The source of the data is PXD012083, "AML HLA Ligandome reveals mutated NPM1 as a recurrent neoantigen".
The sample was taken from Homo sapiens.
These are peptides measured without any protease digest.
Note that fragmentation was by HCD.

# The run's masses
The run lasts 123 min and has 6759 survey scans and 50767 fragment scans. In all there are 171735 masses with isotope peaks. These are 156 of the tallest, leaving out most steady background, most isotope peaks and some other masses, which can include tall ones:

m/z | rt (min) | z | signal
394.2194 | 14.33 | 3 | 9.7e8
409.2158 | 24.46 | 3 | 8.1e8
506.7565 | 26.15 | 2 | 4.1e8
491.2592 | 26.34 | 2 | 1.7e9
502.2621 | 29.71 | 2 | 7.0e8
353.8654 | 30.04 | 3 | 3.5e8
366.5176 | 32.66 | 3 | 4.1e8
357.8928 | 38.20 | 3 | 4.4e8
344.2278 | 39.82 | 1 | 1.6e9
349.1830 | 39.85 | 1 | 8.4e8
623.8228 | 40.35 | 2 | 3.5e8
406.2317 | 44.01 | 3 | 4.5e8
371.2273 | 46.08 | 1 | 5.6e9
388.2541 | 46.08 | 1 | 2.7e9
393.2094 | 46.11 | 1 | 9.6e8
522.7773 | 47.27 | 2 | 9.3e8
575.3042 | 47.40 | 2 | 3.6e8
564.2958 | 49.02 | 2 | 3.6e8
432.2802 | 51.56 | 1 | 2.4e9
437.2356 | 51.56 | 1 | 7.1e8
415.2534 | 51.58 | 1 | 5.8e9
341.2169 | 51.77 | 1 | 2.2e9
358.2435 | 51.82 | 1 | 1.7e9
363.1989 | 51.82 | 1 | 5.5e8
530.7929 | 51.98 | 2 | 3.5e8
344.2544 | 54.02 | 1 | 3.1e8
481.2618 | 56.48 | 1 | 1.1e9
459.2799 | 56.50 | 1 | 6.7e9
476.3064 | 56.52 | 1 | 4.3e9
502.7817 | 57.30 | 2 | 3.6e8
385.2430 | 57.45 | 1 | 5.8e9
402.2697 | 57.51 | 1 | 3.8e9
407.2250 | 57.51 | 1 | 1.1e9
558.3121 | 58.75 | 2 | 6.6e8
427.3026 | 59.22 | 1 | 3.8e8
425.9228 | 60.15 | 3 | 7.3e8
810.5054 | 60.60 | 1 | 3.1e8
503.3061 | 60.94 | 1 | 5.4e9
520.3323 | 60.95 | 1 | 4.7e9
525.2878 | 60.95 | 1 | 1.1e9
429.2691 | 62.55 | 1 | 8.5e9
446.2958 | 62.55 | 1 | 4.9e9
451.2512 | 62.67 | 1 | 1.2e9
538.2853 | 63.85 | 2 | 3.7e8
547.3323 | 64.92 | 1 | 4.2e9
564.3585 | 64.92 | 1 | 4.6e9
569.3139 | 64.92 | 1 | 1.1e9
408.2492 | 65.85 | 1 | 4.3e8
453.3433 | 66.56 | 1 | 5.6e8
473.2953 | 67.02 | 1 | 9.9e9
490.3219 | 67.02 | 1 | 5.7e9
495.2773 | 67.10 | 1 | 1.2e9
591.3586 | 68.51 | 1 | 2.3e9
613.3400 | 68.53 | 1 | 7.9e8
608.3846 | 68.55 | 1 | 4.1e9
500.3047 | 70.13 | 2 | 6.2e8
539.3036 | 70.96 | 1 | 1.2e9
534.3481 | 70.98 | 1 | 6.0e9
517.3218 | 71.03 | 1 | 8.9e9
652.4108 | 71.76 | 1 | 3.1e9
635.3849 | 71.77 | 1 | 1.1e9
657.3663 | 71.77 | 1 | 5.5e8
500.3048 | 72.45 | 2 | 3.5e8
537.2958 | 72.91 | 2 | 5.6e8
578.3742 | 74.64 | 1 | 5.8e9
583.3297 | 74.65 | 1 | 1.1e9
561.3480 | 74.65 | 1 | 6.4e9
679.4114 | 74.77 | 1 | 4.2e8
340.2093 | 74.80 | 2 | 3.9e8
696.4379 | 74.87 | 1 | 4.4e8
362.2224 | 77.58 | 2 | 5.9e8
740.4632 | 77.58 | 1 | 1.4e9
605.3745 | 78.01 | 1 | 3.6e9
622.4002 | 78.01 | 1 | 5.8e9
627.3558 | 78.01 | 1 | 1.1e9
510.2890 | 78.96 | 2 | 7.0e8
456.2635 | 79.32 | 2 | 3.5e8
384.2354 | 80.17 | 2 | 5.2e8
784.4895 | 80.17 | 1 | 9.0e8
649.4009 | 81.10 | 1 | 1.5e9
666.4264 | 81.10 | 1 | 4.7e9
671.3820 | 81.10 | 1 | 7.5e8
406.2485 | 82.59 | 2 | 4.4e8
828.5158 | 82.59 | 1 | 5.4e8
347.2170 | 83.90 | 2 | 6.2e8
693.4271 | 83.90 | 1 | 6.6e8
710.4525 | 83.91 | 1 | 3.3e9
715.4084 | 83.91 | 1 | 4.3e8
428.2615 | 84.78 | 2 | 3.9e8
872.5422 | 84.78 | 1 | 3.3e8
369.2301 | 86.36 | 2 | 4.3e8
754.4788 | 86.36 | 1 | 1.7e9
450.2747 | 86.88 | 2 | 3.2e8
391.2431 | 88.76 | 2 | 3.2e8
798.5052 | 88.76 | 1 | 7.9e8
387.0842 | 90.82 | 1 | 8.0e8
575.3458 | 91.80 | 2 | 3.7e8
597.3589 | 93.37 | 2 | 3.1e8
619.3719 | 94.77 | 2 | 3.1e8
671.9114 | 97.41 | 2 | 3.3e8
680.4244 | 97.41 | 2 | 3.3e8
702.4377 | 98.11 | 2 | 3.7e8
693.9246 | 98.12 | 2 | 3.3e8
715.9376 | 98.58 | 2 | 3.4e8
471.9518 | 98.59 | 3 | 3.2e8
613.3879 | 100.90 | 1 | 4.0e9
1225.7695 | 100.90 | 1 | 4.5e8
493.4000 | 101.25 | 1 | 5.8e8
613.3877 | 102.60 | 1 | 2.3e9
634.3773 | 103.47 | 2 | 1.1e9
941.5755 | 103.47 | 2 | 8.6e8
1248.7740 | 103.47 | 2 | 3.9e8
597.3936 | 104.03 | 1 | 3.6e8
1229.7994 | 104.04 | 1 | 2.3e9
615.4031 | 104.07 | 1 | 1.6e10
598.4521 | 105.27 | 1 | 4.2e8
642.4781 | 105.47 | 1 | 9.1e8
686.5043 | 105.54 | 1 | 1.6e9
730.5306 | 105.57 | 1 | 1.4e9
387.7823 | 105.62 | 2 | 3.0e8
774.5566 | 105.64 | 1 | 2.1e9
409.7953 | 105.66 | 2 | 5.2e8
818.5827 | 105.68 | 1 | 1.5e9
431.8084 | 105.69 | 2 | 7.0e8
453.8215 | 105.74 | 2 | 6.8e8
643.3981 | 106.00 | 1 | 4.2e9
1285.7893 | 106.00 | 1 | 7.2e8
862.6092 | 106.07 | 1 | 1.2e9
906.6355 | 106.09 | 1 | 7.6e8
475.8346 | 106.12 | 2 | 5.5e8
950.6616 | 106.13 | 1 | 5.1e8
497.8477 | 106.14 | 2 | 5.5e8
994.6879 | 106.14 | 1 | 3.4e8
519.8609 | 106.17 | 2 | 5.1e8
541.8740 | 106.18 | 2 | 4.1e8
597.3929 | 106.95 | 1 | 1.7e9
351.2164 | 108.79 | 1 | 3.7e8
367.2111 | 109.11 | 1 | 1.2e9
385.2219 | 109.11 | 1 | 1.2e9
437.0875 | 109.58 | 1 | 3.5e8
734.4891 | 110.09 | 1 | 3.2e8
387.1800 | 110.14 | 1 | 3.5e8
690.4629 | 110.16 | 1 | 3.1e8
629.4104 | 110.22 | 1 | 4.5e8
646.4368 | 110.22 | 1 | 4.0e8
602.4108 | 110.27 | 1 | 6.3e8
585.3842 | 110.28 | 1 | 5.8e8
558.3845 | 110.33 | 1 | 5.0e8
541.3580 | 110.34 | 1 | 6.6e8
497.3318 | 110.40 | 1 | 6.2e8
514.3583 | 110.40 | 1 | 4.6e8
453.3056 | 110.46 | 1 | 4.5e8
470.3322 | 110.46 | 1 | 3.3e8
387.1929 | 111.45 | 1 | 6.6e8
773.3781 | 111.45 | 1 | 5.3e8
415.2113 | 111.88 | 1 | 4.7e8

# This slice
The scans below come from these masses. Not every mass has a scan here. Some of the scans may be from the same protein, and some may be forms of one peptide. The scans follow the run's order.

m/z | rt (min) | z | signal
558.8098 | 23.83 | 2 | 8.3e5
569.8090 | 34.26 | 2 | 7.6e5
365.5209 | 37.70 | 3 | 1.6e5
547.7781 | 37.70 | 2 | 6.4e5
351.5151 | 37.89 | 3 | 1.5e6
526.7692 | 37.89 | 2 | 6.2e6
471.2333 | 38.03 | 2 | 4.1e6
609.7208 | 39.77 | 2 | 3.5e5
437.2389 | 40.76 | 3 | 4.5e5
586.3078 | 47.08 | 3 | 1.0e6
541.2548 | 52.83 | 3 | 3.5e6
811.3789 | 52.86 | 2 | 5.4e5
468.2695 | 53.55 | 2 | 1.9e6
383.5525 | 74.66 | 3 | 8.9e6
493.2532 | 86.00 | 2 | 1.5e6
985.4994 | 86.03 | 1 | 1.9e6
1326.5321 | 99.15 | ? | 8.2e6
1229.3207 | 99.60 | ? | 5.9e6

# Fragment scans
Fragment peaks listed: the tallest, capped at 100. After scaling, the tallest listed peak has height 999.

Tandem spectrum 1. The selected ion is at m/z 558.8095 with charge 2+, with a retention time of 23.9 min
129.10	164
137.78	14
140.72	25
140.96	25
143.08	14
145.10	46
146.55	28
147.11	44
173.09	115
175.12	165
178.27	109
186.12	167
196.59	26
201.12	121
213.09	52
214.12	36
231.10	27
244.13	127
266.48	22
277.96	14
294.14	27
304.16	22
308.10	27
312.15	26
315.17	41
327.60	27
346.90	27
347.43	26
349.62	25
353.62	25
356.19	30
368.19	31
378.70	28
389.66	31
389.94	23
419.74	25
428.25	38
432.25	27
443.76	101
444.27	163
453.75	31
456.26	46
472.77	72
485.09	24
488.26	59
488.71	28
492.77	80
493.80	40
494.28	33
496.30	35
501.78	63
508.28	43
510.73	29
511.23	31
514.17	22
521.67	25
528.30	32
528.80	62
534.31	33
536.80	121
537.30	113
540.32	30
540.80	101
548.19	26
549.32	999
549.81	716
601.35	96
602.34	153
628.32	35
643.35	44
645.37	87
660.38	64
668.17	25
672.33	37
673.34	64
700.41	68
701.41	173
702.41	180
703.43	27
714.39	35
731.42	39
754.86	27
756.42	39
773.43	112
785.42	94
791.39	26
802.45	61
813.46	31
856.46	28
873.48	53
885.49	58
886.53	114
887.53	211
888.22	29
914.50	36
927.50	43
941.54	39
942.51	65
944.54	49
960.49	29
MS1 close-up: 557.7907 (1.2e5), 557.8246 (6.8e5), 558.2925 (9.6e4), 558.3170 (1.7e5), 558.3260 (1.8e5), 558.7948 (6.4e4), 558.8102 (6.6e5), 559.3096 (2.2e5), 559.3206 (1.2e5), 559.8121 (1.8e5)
Possible sequences:
1. TAAAAASIRER 99%
Fragment annotation:
* 145.10 = a2
* 173.09 = b2
* 175.12 = y1
* 214.12 = internal-AAA
* 244.13 = b3
* 304.16 = y2
* 315.17 = b4
* 368.19 = b5-H2O
* 472.77 = y9^2+
* 508.28 = y10^2+
* 549.81 = precursor-H2O^2+
* 643.35 = y5-NH3
* 660.38 = y5
* 714.39 = y6-NH3
* 731.42 = y6
* 785.42 = y7-NH3
* 802.45 = y7
* 813.46 = b9
* 856.46 = y8-NH3
* 873.48 = y8
* 927.50 = y9-NH3
* 942.51 = b10
* 944.54 = y9

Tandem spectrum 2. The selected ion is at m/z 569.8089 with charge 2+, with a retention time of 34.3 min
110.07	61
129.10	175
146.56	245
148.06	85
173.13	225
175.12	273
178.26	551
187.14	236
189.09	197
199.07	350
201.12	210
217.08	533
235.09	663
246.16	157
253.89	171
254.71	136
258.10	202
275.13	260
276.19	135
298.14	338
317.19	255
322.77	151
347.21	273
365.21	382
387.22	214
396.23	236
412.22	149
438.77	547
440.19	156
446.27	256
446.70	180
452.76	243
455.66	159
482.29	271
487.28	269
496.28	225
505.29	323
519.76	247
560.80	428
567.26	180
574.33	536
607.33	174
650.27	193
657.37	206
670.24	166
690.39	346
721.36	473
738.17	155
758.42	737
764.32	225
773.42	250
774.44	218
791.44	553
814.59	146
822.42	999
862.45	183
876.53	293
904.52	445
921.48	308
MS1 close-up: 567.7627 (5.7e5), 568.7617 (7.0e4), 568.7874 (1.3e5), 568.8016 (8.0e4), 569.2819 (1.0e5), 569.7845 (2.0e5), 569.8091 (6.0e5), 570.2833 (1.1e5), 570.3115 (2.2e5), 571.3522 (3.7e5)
Possible sequences: not identified

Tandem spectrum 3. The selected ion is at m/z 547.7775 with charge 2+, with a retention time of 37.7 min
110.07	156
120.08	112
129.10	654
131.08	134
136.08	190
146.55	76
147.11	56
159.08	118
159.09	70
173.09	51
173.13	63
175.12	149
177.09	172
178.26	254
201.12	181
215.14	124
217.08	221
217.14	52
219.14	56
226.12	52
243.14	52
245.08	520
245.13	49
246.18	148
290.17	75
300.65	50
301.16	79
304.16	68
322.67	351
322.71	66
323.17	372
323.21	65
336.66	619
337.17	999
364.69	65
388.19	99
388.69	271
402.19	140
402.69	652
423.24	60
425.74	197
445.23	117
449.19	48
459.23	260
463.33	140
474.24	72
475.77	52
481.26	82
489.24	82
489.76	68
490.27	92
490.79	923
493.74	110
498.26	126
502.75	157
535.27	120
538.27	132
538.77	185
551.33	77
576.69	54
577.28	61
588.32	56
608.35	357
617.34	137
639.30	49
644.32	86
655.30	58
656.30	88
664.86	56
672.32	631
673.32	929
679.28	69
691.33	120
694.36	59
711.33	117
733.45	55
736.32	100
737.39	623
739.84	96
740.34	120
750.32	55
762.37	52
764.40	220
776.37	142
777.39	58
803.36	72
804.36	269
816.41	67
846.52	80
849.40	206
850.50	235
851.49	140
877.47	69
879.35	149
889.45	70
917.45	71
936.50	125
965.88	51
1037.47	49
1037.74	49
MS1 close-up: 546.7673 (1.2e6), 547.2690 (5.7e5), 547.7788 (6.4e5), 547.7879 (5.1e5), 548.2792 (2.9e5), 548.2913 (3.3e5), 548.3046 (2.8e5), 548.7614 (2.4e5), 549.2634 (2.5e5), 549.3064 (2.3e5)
Possible sequences:
1. DEIEGKRTF 95%
Fragment annotation:
* 120.08 = immonium F
* 217.08 = a2
* 245.08 = b2
* 336.66 = b6^2+
* 423.24 = y3
* 425.74 = y7^2+
* 481.26 = y8-H2O^2+
* 490.27 = y8^2+
* 538.77 = precursor-H2O^2+
* 551.33 = y4
* 608.35 = y5
* 644.32 = a6
* 655.30 = b6-NH3
* 672.32 = b6
* 737.39 = y6

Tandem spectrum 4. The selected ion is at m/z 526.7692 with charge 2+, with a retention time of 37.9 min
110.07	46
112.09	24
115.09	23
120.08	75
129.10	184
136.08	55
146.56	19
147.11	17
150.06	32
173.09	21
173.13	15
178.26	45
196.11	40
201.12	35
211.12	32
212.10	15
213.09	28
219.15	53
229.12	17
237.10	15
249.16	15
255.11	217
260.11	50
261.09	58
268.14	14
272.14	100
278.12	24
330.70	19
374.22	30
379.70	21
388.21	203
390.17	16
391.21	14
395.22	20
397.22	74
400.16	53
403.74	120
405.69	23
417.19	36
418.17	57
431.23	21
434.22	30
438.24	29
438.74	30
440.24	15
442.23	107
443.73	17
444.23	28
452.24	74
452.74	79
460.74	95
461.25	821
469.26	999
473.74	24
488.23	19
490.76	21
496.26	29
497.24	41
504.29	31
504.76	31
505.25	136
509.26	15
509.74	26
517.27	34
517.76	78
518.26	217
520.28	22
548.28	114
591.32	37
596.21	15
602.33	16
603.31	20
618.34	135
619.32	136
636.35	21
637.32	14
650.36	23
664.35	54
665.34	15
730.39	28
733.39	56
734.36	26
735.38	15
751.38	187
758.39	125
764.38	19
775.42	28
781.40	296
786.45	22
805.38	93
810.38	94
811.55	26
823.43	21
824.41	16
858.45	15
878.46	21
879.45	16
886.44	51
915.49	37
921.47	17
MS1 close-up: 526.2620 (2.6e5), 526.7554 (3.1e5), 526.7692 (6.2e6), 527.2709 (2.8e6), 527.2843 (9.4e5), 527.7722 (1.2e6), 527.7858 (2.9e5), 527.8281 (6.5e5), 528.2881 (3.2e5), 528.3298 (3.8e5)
Possible sequences:
1. DRYLARQM 99%
Fragment annotation:
* 112.09 = immonium R-NH3
* 136.08 = immonium Y
* 150.06 = y1
* 255.11 = b2-NH3
* 260.11 = y2-H2O
* 261.09 = y2-NH3
* 272.14 = b2
* 278.12 = y2
* 379.70 = b6-NH3^2+
* 388.21 = b6^2+
* 391.21 = y6^2+
* 417.19 = b3-H2O
* 418.17 = b3-NH3
* 434.22 = y3
* 443.73 = b7-NH3^2+
* 452.24 = b7^2+
* 452.74 = b7^2+ 13C
* 460.74 = y7-NH3^2+
* 469.26 = y7^2+
* 488.23 = y4-NH3
* 504.29 = internal-RYLA
* 505.25 = y4
* 517.76 = precursor-H2O^2+
* 518.26 = precursor-NH3^2+
* 520.28 = a4
* 548.28 = b4
* 591.32 = a5
* 618.34 = y5
* 619.32 = b5
* 758.39 = b6-NH3
* 764.38 = y6-NH3
* 775.42 = b6
* 781.40 = y6
* 886.44 = b7-NH3

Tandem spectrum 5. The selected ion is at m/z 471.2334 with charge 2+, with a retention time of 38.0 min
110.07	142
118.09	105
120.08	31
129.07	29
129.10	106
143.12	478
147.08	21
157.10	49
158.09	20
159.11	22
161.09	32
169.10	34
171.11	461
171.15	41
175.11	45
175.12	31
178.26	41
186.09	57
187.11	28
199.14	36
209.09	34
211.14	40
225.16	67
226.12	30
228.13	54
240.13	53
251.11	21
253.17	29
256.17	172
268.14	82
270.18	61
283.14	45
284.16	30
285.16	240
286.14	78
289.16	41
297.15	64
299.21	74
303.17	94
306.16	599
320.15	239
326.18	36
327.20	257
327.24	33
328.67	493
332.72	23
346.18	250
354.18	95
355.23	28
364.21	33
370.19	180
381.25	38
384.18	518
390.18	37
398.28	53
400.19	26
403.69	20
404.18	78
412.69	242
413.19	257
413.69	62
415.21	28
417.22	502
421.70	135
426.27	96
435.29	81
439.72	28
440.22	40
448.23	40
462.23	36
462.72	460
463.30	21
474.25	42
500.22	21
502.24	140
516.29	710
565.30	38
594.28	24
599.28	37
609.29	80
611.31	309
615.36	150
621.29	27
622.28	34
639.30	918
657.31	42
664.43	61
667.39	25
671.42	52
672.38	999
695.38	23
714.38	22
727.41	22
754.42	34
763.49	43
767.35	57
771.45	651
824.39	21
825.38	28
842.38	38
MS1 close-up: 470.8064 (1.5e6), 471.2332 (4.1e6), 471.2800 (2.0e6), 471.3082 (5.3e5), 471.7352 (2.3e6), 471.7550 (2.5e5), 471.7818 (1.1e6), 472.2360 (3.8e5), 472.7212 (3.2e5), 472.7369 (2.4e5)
Possible sequences:
1. (pyro)-QRFSHQGV 99%
Fragment annotation:
* 110.07 = immonium H
* 118.09 = y1
* 120.08 = immonium F
* 157.10 = y2-H2O
* 175.11 = y2
* 251.11 = b2-NH3
* 268.14 = b2
* 285.16 = y3-H2O
* 286.14 = y3-NH3
* 303.17 = y3
* 320.15 = b5^2+
* 384.18 = b6^2+
* 403.69 = b7-H2O^2+
* 404.18 = b7-NH3^2+
* 412.69 = b7^2+
* 415.21 = b3
* 440.22 = y4
* 462.23 = precursor-H2O^2+
* 462.72 = precursor-NH3^2+
* 474.25 = a4
* 502.24 = b4
* 611.31 = a5
* 621.29 = b5-H2O
* 622.28 = b5-NH3
* 639.30 = b5
* 767.35 = b6
* 824.39 = b7
Probable co-eluting peptide: AVVGVVAGGGR [z=2] - b2 171.11, y1 175.12, b3 270.18, y3 289.16, b4 327.20, y4 346.18, y5 417.22, b5 426.27, y6 516.29, y7 615.36, y8 672.38, y9 771.45

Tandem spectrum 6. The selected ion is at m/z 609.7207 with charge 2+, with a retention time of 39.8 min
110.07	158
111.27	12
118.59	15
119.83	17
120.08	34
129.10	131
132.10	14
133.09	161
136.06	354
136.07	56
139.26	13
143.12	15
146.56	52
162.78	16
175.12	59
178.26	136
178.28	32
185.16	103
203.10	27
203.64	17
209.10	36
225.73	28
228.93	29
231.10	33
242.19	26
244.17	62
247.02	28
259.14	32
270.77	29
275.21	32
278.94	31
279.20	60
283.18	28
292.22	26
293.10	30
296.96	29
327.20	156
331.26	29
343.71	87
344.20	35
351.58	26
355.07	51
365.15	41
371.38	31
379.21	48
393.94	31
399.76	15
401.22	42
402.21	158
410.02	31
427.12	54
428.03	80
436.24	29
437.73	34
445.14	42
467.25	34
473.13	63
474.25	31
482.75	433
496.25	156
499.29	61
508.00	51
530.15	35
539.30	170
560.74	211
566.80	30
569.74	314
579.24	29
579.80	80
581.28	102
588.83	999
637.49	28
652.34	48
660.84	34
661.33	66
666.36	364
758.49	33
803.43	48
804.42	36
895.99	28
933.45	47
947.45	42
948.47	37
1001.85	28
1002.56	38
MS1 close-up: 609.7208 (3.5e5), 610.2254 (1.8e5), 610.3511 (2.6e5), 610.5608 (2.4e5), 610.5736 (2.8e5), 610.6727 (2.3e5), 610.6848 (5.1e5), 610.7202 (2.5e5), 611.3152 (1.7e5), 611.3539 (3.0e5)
Possible sequences: not identified

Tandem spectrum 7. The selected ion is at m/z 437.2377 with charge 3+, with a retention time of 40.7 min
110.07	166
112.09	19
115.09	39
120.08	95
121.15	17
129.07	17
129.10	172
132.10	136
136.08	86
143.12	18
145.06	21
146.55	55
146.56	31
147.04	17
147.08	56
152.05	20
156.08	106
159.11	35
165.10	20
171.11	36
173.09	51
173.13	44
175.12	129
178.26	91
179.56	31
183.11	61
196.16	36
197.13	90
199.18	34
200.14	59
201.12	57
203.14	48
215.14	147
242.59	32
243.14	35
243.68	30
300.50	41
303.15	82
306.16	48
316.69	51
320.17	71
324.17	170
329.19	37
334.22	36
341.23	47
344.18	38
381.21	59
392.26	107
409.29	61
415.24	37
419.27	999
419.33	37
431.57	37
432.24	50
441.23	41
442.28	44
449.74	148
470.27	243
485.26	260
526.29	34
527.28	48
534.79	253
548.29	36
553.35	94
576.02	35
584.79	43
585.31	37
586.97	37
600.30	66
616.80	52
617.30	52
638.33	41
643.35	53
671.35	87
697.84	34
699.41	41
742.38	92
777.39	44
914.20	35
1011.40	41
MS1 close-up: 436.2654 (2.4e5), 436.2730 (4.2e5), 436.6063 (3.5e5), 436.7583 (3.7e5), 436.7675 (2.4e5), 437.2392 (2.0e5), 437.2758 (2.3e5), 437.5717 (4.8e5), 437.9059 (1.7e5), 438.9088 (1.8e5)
Possible sequences: no confident match

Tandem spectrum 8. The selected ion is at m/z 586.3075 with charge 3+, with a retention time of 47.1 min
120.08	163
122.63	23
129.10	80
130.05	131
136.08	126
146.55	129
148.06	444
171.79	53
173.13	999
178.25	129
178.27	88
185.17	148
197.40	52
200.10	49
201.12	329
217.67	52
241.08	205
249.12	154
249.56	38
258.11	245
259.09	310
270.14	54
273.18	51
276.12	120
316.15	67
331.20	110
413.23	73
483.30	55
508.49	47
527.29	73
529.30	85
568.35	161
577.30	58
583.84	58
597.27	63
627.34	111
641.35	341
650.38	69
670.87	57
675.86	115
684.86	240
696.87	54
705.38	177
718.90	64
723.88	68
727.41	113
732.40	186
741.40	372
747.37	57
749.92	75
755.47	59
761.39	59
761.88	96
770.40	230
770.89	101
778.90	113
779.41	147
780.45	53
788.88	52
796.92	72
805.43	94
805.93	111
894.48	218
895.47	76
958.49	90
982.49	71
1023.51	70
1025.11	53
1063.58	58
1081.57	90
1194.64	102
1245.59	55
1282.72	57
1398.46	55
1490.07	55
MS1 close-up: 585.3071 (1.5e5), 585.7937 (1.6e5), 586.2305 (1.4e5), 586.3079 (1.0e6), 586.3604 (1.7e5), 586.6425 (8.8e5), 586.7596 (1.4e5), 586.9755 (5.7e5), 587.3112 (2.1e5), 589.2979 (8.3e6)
Possible sequences:
1. SLDSGHEKKVISSLQE 99%
Fragment annotation:
* 130.05 = y1-H2O
* 148.06 = y1
* 173.13 = a2
* 201.12 = b2
* 258.11 = y2-H2O
* 259.09 = y2-NH3
* 276.12 = y2
* 316.15 = b3
* 597.27 = b6
* 641.35 = b12^2+
* 675.86 = b13-H2O^2+
* 684.86 = b13^2+
* 732.40 = b14-H2O^2+
* 741.40 = b14^2+
* 770.40 = y14-NH3^2+
* 778.90 = y14^2+
* 779.41 = y14^2+ 13C
* 796.92 = b15-NH3^2+
* 805.43 = b15^2+
* 805.93 = b15^2+ 13C
* 982.49 = b9
* 1081.57 = b10
* 1194.64 = b11

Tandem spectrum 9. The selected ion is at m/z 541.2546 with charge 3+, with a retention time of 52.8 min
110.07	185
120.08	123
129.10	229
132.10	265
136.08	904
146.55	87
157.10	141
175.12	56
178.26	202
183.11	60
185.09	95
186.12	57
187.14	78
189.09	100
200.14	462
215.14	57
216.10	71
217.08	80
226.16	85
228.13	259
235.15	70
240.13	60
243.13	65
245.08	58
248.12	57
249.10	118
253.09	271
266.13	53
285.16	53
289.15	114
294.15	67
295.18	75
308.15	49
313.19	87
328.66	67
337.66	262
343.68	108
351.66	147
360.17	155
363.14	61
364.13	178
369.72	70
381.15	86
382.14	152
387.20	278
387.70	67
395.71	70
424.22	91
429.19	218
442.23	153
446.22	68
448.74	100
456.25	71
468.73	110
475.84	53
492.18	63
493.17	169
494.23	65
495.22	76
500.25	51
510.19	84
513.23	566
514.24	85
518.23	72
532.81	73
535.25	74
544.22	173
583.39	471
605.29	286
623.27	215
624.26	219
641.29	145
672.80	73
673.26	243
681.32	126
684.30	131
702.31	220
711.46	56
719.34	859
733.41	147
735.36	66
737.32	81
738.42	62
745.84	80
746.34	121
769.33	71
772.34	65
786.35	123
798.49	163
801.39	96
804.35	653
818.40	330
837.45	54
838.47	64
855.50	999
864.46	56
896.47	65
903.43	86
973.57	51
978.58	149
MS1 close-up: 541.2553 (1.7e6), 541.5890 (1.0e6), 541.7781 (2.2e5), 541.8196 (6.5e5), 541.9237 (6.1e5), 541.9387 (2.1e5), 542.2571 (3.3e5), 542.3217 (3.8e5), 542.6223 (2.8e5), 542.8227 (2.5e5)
Possible sequences:
1. SPKEYNVYQHDEL 99%
Fragment annotation:
* 110.07 = immonium H
* 132.10 = y1
* 136.08 = immonium Y
* 157.10 = b3^2+
* 185.09 = b2
* 217.08 = internal-DE-CO
* 226.16 = internal-PK
* 243.13 = y2-H2O
* 245.08 = internal-DE
* 248.12 = y4-H2O^2+
* 253.09 = internal-HD
* 266.13 = internal-QH
* 294.15 = b5-H2O^2+
* 295.18 = b3-H2O
* 313.19 = b3
* 351.66 = b6-NH3^2+
* 360.17 = b6^2+
* 364.13 = internal-HDE-H2O
* 382.14 = internal-HDE
* 424.22 = b4-H2O
* 429.19 = internal-YQH
* 442.23 = b4
* 495.22 = y4-H2O
* 510.19 = internal-QHDE
* 513.23 = y4
* 535.25 = precursor-H2O^3+
* 544.22 = internal-YQHD
* 605.29 = b5
* 623.27 = y5-H2O
* 624.26 = y5-NH3
* 641.29 = y5
* 672.80 = b11-NH3^2+
* 681.32 = b11^2+
* 702.31 = b6-NH3
* 719.34 = b6
* 737.32 = b12-NH3^2+
* 745.84 = b12^2+
* 746.34 = b12^2+ 13C
* 786.35 = y6-H2O
* 801.39 = b7-NH3
* 804.35 = y6
* 818.40 = b7
* 903.43 = y7

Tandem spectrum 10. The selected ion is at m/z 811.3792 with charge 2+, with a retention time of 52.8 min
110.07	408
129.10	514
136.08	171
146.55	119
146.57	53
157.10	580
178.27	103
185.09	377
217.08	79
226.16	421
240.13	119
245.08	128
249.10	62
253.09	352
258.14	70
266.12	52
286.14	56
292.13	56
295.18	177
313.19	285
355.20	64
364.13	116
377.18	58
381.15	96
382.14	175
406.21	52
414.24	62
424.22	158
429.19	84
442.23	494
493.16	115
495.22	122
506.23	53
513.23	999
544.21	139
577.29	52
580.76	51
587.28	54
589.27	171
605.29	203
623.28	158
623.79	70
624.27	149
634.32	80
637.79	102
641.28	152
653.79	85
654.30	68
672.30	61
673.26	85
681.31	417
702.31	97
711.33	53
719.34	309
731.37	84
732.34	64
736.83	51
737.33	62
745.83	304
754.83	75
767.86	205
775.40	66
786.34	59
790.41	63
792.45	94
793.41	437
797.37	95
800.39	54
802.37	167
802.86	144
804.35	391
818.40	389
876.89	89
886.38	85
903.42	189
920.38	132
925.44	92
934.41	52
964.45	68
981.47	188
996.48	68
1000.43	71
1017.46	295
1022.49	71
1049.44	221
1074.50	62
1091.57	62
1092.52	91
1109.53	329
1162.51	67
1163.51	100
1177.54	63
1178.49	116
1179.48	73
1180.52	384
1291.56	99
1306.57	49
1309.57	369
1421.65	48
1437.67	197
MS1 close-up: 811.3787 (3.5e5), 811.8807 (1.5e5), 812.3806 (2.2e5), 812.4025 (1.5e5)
Same neutral mass as scan 9, in a different charge state and at about the same time. Recurring here: that scan's b5, b6, b7, b11^2+, b12^2+, y4, y6 and y7.
Possible sequences:
1. SPKEYNVYQHDEL 99%
Fragment annotation:
* 110.07 = immonium H
* 136.08 = immonium Y
* 157.10 = a2
* 185.09 = b2
* 217.08 = internal-DE-CO
* 226.16 = internal-PK
* 240.13 = internal-KE-H2O
* 245.08 = internal-DE
* 253.09 = internal-HD
* 258.14 = internal-KE
* 266.12 = internal-QH
* 292.13 = internal-YQ
* 295.18 = b3-H2O
* 313.19 = b3
* 355.20 = internal-PKE
* 364.13 = internal-HDE-H2O
* 377.18 = internal-YNV
* 381.15 = internal-QHD
* 382.14 = internal-HDE
* 414.24 = a4
* 424.22 = b4-H2O
* 429.19 = internal-YQH
* 442.23 = b4
* 495.22 = y4-H2O
* 506.23 = internal-EYNV
* 513.23 = y4
* 544.21 = internal-YQHD
* 587.28 = b5-H2O
* 605.29 = b5
* 623.28 = y5-H2O
* 623.79 = b10^2+
* 672.30 = b11-H2O^2+
* 681.31 = b11^2+
* 702.31 = b6-NH3
* 719.34 = b6
* 736.83 = b12-H2O^2+
* 737.33 = b12-H2O^2+ 13C
* 745.83 = b12^2+
* 767.86 = y12^2+
* 786.34 = y6-H2O
* 790.41 = a7
* 800.39 = b7-H2O
* 802.37 = precursor-H2O^2+
* 802.86 = precursor-NH3^2+
* 804.35 = y6
* 818.40 = b7
* 903.42 = y7
* 964.45 = b8-NH3
* 981.47 = b8
* 1000.43 = y8-NH3
* 1017.46 = y8
* 1109.53 = b9
* 1162.51 = y9-H2O
* 1180.52 = y9
* 1291.56 = y10-H2O
* 1309.57 = y10
* 1437.67 = y11

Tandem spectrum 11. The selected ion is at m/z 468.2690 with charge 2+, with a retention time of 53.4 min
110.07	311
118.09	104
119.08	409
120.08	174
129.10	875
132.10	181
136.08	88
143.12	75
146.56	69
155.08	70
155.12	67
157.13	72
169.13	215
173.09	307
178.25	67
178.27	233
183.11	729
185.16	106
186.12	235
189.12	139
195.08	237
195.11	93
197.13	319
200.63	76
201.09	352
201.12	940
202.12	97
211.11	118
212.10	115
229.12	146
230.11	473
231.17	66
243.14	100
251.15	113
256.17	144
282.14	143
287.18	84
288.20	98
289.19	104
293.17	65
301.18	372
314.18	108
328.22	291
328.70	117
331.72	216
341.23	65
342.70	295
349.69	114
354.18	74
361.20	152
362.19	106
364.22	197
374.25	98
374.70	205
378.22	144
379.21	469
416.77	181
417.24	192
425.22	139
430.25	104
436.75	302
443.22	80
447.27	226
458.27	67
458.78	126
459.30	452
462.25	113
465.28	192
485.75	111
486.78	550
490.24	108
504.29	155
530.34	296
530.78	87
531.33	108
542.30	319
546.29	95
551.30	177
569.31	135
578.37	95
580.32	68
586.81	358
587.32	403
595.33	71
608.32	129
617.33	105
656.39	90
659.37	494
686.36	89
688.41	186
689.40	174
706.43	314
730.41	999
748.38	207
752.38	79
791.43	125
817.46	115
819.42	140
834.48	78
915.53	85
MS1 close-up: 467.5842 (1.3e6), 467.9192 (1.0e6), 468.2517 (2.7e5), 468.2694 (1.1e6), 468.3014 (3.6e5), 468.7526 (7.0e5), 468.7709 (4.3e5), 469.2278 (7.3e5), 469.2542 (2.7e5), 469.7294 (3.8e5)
Possible sequences:
1. TQQLHPVL 90%
Fragment annotation:
* 110.07 = immonium H
* 132.10 = y1
* 202.12 = a2
* 212.10 = b2-H2O
* 230.11 = b2
* 231.17 = y2
* 328.22 = y3
* 447.27 = y4-H2O
* 465.28 = y4
* 578.37 = y5
* 580.32 = a5
* 608.32 = b5
* 689.40 = y6-NH3
* 706.43 = y6
* 817.46 = y7-NH3
* 834.48 = y7

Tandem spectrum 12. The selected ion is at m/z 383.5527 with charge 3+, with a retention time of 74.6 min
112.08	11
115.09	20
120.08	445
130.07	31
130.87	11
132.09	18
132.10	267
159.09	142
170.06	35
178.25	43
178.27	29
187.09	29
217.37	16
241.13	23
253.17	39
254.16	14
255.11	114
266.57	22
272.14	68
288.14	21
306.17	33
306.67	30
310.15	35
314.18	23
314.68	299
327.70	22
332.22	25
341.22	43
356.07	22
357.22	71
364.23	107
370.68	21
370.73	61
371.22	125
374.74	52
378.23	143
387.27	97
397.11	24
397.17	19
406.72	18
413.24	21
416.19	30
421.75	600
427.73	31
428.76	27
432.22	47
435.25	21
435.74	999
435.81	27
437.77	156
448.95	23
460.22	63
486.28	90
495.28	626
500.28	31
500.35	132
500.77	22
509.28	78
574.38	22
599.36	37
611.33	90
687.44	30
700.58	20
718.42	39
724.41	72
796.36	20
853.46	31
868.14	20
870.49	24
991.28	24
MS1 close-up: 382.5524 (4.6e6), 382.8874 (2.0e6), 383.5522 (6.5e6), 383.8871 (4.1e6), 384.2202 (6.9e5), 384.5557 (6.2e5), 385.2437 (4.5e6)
Possible sequences:
1. DRVTRLEFL 99%
Fragment annotation:
* 120.08 = immonium F
* 132.10 = y1
* 255.11 = b2-NH3
* 272.14 = b2
* 306.17 = b5-NH3^2+
* 314.68 = b5^2+
* 357.22 = internal-RVT
* 371.22 = b6^2+
* 435.74 = b7^2+
* 500.28 = b8-H2O^2+
* 509.28 = b8^2+
* 611.33 = b5-NH3
* 724.41 = b6-NH3
* 853.46 = b7-NH3

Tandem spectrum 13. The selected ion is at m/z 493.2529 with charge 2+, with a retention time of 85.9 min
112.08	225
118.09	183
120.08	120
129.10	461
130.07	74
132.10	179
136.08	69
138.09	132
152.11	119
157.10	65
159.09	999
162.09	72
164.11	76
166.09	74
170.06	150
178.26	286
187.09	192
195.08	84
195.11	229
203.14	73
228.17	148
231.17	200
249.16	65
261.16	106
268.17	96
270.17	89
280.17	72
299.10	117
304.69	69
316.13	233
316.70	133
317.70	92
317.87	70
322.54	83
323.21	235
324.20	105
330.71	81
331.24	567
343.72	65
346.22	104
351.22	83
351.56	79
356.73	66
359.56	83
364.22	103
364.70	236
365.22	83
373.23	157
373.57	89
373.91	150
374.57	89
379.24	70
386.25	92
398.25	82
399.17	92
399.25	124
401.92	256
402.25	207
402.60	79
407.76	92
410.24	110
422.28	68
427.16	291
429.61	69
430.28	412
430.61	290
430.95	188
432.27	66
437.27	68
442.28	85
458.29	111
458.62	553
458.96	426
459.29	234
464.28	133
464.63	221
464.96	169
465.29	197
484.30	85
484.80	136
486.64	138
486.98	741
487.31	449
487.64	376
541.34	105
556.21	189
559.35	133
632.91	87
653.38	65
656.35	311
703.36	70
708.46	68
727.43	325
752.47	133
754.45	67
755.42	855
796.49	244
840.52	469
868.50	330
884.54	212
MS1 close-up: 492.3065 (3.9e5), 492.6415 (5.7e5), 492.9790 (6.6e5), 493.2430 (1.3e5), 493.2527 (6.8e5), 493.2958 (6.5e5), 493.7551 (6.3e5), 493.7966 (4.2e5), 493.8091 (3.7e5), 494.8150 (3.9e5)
Possible sequences:
1. (pyro)-QEWEVKAL 95%
Fragment annotation:
* 132.10 = y1
* 159.09 = immonium W
* 203.14 = y2
* 280.17 = y5^2+
* 331.24 = y3
* 364.70 = y6-NH3^2+
* 399.17 = a3
* 427.16 = b3
* 541.34 = y5-H2O
* 556.21 = b4
* 559.35 = y5
* 727.43 = y6-H2O

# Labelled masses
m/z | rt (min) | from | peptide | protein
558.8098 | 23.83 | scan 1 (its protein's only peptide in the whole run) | TAAAAASIRER | SCFD1 (rests on one peptide)
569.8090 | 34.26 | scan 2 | unknown | -
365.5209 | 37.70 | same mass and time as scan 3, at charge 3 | DEIEGKRTF | KDM2A
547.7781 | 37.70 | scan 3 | DEIEGKRTF | KDM2A
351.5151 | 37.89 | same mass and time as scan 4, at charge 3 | DRYLARQM | NSRP1
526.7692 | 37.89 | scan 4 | DRYLARQM | NSRP1
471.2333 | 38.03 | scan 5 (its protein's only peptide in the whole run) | (pyro)-QRFSHQGV | EIF3B (rests on one peptide)
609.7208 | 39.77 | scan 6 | unknown | -
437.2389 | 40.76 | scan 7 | unknown | -
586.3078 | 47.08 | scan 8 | SLDSGHEKKVISSLQE | FCGR1A (or a close relative)
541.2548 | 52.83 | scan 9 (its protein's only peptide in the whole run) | SPKEYNVYQHDEL | FKBP7 (rests on one peptide)
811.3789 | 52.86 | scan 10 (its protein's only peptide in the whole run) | SPKEYNVYQHDEL | FKBP7 (rests on one peptide)
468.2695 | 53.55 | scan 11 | TQQLHPVL | NSRP1
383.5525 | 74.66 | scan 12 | DRVTRLEFL | WDR46
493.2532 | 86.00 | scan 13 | (pyro)-QEWEVKAL | WDR46
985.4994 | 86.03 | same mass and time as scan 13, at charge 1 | (pyro)-QEWEVKAL | WDR46
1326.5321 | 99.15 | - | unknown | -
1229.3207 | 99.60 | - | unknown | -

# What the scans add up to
- Scans 4 and 11: 2 peptides of Nuclear speckle splicing regulatory protein 1 (NSRP1, Q9H0G5). These scans cover residues 16-23 and 537-544 of its 558 residues.
- Scans 12 and 13: 2 peptides of WD repeat-containing protein 46 (WDR46, O15213). These scans cover residues 276-284 and 498-505 of its 610 residues.